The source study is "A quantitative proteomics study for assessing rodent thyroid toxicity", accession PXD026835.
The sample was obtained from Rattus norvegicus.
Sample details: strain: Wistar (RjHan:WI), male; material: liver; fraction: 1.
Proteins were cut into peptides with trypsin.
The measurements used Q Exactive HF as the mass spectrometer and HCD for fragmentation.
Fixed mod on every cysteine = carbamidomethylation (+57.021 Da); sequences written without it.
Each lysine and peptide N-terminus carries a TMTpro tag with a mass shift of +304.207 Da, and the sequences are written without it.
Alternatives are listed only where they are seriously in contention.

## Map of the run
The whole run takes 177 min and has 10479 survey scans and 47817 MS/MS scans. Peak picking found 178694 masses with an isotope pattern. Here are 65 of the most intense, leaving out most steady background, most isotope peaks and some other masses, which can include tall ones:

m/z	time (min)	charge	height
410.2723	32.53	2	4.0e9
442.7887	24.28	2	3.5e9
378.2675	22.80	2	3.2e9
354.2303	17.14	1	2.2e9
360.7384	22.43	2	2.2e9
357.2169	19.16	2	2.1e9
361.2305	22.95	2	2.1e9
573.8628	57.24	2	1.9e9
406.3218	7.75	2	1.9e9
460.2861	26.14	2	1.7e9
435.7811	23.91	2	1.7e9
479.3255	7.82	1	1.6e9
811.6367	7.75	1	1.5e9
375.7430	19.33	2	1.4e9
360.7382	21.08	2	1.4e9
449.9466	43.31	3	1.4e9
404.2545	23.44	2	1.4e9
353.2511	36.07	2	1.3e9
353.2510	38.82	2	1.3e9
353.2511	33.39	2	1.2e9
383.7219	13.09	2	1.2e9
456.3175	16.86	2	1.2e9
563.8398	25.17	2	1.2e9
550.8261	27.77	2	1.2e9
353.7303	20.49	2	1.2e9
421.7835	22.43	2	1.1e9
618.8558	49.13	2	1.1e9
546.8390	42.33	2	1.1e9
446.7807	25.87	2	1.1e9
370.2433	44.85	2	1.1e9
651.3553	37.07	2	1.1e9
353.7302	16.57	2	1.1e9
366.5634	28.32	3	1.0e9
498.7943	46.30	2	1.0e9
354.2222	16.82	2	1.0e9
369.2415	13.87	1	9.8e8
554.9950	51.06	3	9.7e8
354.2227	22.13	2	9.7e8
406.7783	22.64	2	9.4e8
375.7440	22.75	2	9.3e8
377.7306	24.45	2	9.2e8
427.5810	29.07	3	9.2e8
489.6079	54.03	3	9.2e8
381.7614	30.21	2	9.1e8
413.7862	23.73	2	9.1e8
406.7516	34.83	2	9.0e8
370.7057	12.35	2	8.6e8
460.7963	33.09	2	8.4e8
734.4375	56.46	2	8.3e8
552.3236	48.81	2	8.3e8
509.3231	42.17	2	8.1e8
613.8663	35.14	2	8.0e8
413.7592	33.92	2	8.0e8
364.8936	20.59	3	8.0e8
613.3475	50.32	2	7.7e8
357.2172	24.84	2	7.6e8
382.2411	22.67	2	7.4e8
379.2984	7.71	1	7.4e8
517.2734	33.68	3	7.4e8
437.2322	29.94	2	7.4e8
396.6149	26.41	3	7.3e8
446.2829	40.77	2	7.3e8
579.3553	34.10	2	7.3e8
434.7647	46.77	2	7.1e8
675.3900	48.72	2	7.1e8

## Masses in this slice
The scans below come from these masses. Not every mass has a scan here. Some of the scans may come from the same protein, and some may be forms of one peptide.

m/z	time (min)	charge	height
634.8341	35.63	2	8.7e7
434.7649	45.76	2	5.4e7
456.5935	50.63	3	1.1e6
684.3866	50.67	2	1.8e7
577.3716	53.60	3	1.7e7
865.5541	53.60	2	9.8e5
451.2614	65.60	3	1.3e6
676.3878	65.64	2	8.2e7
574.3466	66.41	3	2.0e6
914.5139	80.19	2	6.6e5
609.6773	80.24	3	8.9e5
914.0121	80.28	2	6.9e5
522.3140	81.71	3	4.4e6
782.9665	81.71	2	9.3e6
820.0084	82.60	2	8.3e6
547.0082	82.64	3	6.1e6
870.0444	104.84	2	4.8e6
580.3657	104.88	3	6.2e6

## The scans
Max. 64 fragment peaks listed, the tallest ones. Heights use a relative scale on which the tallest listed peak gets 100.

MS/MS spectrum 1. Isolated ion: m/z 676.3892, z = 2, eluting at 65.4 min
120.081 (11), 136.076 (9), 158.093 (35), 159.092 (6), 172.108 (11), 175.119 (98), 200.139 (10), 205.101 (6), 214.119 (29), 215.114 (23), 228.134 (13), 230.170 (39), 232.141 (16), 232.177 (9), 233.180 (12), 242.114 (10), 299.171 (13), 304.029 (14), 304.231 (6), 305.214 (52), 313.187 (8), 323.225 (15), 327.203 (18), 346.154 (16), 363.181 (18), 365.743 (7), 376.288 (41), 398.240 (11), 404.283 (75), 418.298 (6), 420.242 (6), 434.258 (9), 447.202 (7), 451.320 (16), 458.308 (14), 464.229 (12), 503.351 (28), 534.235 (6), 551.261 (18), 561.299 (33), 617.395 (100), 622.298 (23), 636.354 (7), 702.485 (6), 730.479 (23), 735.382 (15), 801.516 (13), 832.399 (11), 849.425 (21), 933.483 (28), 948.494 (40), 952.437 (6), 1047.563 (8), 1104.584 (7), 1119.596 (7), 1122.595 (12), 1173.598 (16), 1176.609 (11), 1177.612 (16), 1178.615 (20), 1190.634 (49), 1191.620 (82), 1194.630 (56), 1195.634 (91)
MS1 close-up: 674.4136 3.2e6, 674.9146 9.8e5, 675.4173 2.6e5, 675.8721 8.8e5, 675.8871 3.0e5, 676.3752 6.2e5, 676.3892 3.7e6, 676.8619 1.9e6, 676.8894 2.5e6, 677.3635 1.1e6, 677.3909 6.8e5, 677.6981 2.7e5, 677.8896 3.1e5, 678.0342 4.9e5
Proposed peptide: VVNIASTMGR (99%)
Fragment ions:
175.119 y1
232.141 y2
363.181 y3
464.229 y4
551.261 y5
622.298 y6
735.382 y7
849.425 y8
948.494 y9
404.283 b1
503.351 b2
617.395 b3
730.479 b4
801.516 b5
158.093 y1-NH3
215.114 y2-NH3
346.154 y3-NH3
447.202 y4-NH3
534.235 y5-NH3
832.399 y8-NH3
376.288 a1
702.485 a4
200.139 int NI-CO
214.119 int VN
228.134 int NI
299.171 int NIA
327.203 int VNI
398.240 int VNIA
305.214 tag ion

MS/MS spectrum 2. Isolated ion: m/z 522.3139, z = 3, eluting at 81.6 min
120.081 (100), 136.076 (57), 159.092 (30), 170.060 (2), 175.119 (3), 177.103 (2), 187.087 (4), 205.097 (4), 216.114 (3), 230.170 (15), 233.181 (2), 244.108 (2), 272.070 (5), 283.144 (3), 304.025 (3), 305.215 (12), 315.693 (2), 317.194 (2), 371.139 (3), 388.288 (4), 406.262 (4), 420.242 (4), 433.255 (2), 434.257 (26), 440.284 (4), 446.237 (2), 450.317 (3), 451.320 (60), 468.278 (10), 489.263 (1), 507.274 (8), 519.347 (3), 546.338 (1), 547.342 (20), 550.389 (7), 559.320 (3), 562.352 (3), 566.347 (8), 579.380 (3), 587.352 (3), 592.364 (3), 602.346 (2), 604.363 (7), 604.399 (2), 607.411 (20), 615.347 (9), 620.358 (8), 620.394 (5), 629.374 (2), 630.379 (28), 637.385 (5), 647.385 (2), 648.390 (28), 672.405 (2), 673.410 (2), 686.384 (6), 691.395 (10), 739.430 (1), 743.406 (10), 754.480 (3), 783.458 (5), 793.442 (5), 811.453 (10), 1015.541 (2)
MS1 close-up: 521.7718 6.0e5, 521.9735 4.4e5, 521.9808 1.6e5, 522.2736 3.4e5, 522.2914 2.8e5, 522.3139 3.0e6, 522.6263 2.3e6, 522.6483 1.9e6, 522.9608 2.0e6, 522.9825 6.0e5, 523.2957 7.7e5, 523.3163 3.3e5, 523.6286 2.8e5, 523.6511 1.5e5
Proposed peptide: ELTYFGVK (99%)
Fragment ions:
451.320 y1
550.389 y2
607.411 y3
754.480 y4
434.257 b1
547.342 b2
648.390 b3
811.453 b4
1015.541 b6
630.379 b3-H2O
793.442 b4-H2O
406.262 a1
519.347 a2
620.394 a3
783.458 a4
177.103 int FG-CO
205.097 int FG
120.081 F immonium
136.076 Y immonium
305.215 tag ion

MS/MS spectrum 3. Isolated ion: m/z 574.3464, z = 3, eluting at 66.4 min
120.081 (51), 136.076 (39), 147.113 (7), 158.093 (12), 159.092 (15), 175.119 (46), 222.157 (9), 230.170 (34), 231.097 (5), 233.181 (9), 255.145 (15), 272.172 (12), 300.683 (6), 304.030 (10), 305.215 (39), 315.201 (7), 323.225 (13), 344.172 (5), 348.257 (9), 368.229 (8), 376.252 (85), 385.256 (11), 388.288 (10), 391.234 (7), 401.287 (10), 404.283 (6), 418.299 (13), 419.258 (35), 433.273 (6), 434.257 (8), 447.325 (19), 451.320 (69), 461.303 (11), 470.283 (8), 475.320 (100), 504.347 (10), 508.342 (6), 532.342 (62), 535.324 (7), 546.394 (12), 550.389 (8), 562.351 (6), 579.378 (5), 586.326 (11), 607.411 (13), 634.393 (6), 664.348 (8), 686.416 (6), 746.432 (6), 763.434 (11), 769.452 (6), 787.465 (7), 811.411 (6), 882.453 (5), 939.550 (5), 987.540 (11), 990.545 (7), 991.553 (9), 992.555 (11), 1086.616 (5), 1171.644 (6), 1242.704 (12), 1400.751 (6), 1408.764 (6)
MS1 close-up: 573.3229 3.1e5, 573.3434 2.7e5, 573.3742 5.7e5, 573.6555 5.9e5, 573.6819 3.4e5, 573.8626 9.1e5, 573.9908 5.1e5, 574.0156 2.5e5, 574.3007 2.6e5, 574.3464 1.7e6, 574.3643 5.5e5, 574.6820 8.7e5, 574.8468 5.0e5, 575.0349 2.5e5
Relative to scan 2, this peptide measures about 156.10 Da heavier. Shared peaks include scan 2's y1, y2 and y3. Shifted by that mass: that scan's b6 to 1171.644 (b7 here).
Proposed peptide: RELTYFGVK (90%)
Fragment ions:
451.320 y1
550.389 y2
607.411 y3
1171.644 b7
586.326 b7^2
1242.704 y8-H2O
686.416 b3-NH3
787.465 b4-NH3
120.081 F immonium
136.076 Y immonium
305.215 tag ion

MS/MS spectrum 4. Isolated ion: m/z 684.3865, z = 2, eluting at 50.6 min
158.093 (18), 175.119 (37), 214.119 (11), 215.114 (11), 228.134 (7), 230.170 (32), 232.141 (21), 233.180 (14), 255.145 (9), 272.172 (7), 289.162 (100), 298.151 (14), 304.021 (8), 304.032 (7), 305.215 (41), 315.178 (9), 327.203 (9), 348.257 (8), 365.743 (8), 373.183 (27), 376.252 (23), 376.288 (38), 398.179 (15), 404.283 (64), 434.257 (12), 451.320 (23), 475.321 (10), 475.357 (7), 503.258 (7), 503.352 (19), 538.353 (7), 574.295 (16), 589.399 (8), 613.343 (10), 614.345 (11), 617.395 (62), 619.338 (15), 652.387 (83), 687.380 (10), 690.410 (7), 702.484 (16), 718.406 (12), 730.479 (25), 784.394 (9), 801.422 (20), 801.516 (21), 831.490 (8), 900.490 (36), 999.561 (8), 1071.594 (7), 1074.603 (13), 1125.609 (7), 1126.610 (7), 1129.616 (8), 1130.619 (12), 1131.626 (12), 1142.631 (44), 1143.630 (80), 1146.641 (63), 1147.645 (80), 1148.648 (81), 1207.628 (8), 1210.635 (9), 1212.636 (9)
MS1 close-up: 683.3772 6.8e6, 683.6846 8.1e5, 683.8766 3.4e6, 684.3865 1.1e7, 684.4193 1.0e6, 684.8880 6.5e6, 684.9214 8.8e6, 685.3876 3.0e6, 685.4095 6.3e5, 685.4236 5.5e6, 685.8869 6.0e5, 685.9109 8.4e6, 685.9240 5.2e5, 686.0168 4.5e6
Relative to scan 1, this peptide measures about 15.99 Da heavier. The peaks in common include scan 1's b1, b2, b3, b4, b5, y1 and y2.
Proposed peptide: VVNIASTM[+15.9949]GR (99%)
Fragment ions:
175.119 y1
232.141 y2
404.283 b1
503.352 b2
617.395 b3
730.479 b4
801.516 b5
158.093 y1-NH3
215.114 y2-NH3
315.178 y3-CH4SO
503.258 y5-CH4SO
574.295 y6-CH4SO
687.380 y7-CH4SO
801.422 y8-CH4SO
900.490 y9-CH4SO
376.288 a1
475.357 a2
589.399 a3
702.484 a4
652.387 precursor-CH4SO^2
327.203 int VNI
305.215 tag ion

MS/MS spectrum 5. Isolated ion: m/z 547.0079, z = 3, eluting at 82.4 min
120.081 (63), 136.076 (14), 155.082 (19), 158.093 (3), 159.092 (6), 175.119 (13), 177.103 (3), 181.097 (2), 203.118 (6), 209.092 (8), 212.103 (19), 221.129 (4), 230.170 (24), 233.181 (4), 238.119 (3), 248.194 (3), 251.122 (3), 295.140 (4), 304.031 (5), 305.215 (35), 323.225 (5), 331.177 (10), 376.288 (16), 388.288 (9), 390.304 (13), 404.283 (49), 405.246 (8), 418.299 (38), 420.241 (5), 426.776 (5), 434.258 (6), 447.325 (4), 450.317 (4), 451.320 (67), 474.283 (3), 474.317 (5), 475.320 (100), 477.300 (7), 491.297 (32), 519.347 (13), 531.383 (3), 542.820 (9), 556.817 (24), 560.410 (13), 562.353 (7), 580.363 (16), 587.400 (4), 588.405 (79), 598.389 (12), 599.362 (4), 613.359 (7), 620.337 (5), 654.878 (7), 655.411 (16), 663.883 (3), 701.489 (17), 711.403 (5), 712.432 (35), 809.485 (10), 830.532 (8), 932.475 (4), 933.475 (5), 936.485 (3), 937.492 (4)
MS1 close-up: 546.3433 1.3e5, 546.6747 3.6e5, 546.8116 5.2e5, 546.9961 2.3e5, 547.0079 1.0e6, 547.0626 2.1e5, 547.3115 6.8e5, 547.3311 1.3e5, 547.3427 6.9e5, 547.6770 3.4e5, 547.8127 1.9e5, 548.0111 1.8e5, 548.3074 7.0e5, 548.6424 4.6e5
Proposed peptide: VAIIEPGGFK (99%)
Fragment ions:
451.320 y1
598.389 y2
655.411 y3
712.432 y4
809.485 y5
405.246 y5^2
404.283 b1
475.320 b2
588.405 b3
701.489 b4
830.532 b5
376.288 a1
447.325 a2
560.410 a3
155.082 int PG
212.103 int PGG
120.081 F immonium
305.215 tag ion

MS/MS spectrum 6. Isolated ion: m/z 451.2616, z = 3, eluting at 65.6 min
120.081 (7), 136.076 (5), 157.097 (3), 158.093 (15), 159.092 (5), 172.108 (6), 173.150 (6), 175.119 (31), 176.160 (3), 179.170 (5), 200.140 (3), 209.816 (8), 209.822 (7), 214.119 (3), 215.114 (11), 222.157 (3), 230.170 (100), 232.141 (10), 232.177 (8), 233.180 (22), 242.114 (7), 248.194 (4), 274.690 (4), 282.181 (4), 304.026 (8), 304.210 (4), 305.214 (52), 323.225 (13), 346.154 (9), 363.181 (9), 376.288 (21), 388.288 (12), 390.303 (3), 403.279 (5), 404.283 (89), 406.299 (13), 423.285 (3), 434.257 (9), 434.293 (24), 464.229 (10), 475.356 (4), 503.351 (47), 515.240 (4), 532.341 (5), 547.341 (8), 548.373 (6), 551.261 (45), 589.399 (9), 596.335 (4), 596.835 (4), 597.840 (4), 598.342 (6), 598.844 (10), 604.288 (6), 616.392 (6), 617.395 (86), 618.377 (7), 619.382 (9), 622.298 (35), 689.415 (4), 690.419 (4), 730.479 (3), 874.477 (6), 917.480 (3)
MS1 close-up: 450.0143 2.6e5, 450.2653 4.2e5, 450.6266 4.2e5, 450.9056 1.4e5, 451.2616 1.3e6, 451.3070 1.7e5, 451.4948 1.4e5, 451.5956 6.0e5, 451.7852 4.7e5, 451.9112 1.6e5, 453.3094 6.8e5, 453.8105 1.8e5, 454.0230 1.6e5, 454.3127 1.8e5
The same neutral mass as scan 1, at another charge and at about the same time. Shared peaks include scan 1's b3, b4, y1, y2, y3, y4, y5 and y6.
Proposed peptide: VVNIASTMGR (99%)
Fragment ions:
175.119 y1
232.141 y2
363.181 y3
464.229 y4
551.261 y5
622.298 y6
404.283 b1
503.351 b2
617.395 b3
730.479 b4
158.093 y1-NH3
215.114 y2-NH3
346.154 y3-NH3
604.288 y6-H2O
376.288 a1
475.356 a2
589.399 a3
214.119 int VN
305.214 tag ion

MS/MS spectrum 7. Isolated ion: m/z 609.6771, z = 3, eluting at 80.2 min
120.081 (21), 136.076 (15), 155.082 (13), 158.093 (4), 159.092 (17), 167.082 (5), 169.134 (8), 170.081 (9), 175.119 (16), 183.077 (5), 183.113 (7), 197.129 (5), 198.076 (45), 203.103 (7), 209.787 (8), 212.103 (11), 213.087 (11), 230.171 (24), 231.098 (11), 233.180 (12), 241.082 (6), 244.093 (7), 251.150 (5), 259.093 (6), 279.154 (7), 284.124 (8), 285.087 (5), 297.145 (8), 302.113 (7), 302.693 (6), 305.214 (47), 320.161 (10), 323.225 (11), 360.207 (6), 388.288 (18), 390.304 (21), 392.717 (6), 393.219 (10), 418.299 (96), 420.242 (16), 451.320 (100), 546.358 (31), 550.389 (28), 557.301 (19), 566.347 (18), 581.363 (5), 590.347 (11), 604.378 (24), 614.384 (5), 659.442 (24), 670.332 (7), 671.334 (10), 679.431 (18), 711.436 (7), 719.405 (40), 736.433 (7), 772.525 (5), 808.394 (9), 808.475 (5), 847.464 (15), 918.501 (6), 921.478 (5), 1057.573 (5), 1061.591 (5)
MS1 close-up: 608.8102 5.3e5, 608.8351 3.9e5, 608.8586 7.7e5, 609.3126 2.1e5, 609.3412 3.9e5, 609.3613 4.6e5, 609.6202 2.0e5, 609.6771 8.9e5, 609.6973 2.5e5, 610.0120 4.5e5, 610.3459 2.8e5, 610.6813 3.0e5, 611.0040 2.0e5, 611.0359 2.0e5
Proposed peptide: LWDQATEEVK (99%)
Fragment ions:
451.320 y1
550.389 y2
679.431 y3
808.475 y4
418.299 b1
604.378 b2
719.405 b3
847.464 b4
918.501 b5
390.304 a1
159.092 W immonium
305.214 tag ion

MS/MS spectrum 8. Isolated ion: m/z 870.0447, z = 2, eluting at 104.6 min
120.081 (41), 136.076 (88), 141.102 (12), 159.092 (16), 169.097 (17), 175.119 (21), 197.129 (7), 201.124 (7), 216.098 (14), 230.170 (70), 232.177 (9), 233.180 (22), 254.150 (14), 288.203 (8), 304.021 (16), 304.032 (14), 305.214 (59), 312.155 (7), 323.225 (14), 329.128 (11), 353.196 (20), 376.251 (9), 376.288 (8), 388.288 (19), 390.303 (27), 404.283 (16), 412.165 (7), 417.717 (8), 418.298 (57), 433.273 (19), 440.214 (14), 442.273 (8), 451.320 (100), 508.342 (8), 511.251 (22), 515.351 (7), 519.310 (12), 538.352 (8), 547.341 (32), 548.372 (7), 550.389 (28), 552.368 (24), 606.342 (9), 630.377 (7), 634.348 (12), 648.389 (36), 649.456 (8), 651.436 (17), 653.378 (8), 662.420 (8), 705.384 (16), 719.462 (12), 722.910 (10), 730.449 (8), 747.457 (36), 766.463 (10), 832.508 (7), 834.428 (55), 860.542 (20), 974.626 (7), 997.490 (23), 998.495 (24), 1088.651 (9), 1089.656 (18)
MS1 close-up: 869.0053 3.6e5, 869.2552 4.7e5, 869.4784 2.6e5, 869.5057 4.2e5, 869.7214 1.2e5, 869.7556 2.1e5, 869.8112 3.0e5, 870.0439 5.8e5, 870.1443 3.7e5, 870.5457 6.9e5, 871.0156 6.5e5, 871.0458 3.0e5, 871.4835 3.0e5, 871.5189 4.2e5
Proposed peptide: LETVILDVTK (99%)
Fragment ions:
451.320 y1
552.368 y2
651.436 y3
766.463 y4
418.298 b1
547.341 b2
648.389 b3
747.457 b4
860.542 b5
1088.651 b7
974.626 y6-H2O
630.377 b3-H2O
390.303 a1
719.462 a4
305.214 tag ion

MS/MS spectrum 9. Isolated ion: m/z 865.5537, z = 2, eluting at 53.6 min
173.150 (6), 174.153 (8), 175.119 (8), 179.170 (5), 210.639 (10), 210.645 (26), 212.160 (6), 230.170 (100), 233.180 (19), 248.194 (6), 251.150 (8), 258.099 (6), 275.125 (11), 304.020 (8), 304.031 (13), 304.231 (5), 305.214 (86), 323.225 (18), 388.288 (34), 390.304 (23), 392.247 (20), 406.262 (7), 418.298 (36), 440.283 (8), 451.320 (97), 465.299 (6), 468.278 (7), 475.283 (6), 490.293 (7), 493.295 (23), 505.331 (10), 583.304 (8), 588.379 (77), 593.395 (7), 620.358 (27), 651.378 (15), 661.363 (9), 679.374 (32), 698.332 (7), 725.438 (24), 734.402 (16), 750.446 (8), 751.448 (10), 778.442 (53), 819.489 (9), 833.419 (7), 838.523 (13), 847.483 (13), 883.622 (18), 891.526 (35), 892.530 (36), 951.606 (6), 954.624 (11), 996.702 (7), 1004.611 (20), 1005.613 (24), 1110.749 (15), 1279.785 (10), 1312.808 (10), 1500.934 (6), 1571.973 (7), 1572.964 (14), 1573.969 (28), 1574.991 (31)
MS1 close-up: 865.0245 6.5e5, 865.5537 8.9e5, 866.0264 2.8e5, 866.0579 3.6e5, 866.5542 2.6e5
Proposed peptide: LSDNLKK (99%)
Fragment ions:
451.320 y1
883.622 y2
996.702 y3
1110.749 y4
1312.808 y6
418.298 b1
505.331 b2
620.358 b3
734.402 b4
847.483 b5
1279.785 b6
390.304 a1
819.489 a5
305.214 tag ion
Probable co-eluting peptide: STWVILHHK, charge 2, m/z 865.02; its peaks: b2 493.295, y2 588.379, b3 679.374, y3 725.438, b4 778.442, y4 838.523, b5 891.526, y5 951.606, b6 1004.611

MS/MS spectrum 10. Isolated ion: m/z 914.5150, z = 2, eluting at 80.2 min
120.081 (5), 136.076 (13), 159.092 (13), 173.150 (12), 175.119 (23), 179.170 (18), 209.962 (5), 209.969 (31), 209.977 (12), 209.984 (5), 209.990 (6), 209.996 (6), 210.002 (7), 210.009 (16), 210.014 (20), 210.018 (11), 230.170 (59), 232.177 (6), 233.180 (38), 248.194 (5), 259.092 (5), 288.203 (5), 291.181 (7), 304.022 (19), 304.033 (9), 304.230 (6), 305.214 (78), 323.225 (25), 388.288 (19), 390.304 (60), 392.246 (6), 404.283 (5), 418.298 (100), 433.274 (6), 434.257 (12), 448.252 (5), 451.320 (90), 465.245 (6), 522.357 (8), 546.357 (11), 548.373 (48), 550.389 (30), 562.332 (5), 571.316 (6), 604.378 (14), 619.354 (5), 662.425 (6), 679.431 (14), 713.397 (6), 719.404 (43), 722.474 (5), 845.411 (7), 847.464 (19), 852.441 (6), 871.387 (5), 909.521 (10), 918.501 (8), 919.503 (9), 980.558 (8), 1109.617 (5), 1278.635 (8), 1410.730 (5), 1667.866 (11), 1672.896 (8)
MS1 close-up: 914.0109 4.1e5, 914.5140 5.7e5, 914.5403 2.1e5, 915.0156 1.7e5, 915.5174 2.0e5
Proposed peptide: LWDQATEEVK at M+1 (99%)
Fragment ions:
451.320 y1
550.389 y2
679.431 y3
909.521 y5
980.558 y6
418.298 b1
604.378 b2
719.404 b3
847.464 b4
918.501 b5
390.304 a1
159.092 W immonium
305.214 tag ion
919.503 b5 M+1

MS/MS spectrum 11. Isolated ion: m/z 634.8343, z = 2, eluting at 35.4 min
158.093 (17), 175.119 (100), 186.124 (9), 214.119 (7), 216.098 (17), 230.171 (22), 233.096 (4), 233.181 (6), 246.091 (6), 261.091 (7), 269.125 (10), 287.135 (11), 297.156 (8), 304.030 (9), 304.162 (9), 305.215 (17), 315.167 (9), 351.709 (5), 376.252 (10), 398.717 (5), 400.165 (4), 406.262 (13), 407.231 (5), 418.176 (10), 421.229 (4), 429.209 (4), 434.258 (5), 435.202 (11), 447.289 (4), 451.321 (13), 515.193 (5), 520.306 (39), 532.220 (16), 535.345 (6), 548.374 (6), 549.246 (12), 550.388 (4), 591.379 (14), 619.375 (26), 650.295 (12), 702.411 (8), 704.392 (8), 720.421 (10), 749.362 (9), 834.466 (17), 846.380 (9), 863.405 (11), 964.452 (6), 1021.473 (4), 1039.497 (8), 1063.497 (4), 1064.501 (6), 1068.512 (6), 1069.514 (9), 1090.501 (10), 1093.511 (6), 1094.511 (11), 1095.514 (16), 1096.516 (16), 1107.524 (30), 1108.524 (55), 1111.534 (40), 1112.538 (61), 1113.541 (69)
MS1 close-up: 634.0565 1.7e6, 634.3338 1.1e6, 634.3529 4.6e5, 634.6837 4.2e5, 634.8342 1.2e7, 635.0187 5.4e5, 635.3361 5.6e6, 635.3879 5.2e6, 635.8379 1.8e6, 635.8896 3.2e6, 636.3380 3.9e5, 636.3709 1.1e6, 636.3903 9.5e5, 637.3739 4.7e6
Proposed peptide: TNVTNMER (98%)
Fragment ions:
175.119 y1
304.162 y2
435.202 y3
549.246 y4
650.295 y5
749.362 y6
863.405 y7
406.262 b1
520.306 b2
619.375 b3
720.421 b4
834.466 b5
158.093 y1-NH3
287.135 y2-NH3
418.176 y3-NH3
532.220 y4-NH3
846.380 y7-NH3
702.411 b4-H2O
591.379 a3
297.156 int NVT-H2O
315.167 int NVT
429.209 int NVTN
305.215 tag ion

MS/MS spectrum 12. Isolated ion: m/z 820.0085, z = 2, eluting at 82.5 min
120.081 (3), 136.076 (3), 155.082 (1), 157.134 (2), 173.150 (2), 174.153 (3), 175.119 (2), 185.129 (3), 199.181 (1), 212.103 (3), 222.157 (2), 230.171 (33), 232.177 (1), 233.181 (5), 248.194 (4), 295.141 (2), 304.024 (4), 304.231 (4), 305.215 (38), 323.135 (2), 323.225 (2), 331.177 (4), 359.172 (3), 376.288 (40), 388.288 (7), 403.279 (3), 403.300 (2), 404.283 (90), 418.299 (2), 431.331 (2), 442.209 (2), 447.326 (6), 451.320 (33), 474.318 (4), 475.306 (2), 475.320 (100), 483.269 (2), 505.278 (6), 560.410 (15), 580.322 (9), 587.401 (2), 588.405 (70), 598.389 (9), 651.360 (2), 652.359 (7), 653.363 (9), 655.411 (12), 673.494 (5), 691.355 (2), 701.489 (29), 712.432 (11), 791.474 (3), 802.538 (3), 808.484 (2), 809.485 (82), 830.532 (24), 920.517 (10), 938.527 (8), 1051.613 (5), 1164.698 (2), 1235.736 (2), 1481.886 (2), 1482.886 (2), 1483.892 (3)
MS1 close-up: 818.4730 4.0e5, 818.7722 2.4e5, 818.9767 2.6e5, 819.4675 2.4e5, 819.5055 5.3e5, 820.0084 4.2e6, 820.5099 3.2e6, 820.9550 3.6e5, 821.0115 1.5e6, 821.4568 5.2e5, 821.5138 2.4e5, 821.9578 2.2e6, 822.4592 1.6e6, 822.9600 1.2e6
Same neutral mass as scan 5, at another charge and at about the same time. Shared peaks include that scan's b3, b4, b5, y1, y2, y3, y4 and y5.
Proposed peptide: VAIIEPGGFK (99%)
Fragment ions:
451.320 y1
598.389 y2
655.411 y3
712.432 y4
809.485 y5
938.527 y6
1051.613 y7
1164.698 y8
1235.736 y9
404.283 b1
475.320 b2
588.405 b3
701.489 b4
830.532 b5
920.517 y6-H2O
376.288 a1
447.326 a2
560.410 a3
673.494 a4
802.538 a5
155.082 int PG
157.134 int AI-CO
185.129 int AI
212.103 int PGG
359.172 int PGGF
120.081 F immonium
305.215 tag ion

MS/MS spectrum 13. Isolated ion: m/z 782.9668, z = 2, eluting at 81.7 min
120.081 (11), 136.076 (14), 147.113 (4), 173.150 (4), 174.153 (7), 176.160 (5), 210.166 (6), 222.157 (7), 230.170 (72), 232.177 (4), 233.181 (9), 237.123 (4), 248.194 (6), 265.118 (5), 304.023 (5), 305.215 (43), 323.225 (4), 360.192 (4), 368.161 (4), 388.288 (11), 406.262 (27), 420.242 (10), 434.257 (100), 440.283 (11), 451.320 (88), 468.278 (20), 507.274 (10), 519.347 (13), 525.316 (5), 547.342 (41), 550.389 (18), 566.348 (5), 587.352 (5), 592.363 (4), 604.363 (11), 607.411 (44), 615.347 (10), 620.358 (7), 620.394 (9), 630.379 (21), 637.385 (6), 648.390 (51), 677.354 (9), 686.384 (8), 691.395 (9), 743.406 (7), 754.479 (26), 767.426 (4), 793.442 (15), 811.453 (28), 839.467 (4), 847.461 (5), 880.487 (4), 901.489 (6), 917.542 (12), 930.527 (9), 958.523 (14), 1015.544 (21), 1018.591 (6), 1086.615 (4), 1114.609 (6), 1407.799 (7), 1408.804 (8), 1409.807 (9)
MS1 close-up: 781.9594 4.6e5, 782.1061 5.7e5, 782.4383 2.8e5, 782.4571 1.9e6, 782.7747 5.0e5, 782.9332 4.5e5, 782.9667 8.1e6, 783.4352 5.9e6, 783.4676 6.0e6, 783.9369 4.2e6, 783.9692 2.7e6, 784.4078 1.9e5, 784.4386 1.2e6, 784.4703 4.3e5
Same neutral mass as scan 2, at another charge and at about the same time. Recurring here: that scan's b2, b3, b4, b6, y1, y2, y3 and y4.
Proposed peptide: ELTYFGVK (99%)
Fragment ions:
451.320 y1
550.389 y2
607.411 y3
754.479 y4
917.542 y5
1018.591 y6
434.257 b1
547.342 b2
648.390 b3
811.453 b4
958.523 b5
1015.544 b6
1114.609 b7
630.379 b3-H2O
793.442 b4-H2O
406.262 a1
519.347 a2
620.394 a3
930.527 a5
1086.615 a7
237.123 int TY-CO
265.118 int TY
368.161 int YFG
120.081 F immonium
136.076 Y immonium
305.215 tag ion

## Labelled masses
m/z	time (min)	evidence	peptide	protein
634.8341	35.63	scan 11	TNVTNMER	Rdh7
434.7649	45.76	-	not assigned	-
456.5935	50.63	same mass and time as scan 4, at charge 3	VVNIASTM[+15.9949]GR	Rdh7
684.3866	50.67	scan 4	VVNIASTM[+15.9949]GR	Rdh7
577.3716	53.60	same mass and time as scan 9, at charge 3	LSDNLKK	Rdh7
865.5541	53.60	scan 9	LSDNLKK	Rdh7
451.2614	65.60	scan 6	VVNIASTMGR	Rdh7
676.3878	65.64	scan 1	VVNIASTMGR	Rdh7
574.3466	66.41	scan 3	RELTYFGVK	Rdh7
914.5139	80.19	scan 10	LWDQATEEVK at M+1	Rdh7
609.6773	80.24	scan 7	LWDQATEEVK	Rdh7
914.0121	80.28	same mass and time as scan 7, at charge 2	LWDQATEEVK	Rdh7
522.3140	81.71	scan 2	ELTYFGVK	Rdh7
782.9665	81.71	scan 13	ELTYFGVK	Rdh7
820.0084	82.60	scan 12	VAIIEPGGFK	Rdh7
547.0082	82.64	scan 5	VAIIEPGGFK	Rdh7
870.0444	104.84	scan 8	LETVILDVTK	Rdh7 (or a close relative)
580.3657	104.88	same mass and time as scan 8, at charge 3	LETVILDVTK	Rdh7 (or a close relative)

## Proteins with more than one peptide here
- Scans 1, 2, 3, 4, 5, 6, 7, 8, 9, 10, 11, 12 and 13: 8 peptides of Retinol dehydrogenase 7 (Rdh7, P55006). These scans cover residues 77-86, 159-168 and 192-235 of its 317 residues. 1 of the peptides could also come from a close relative.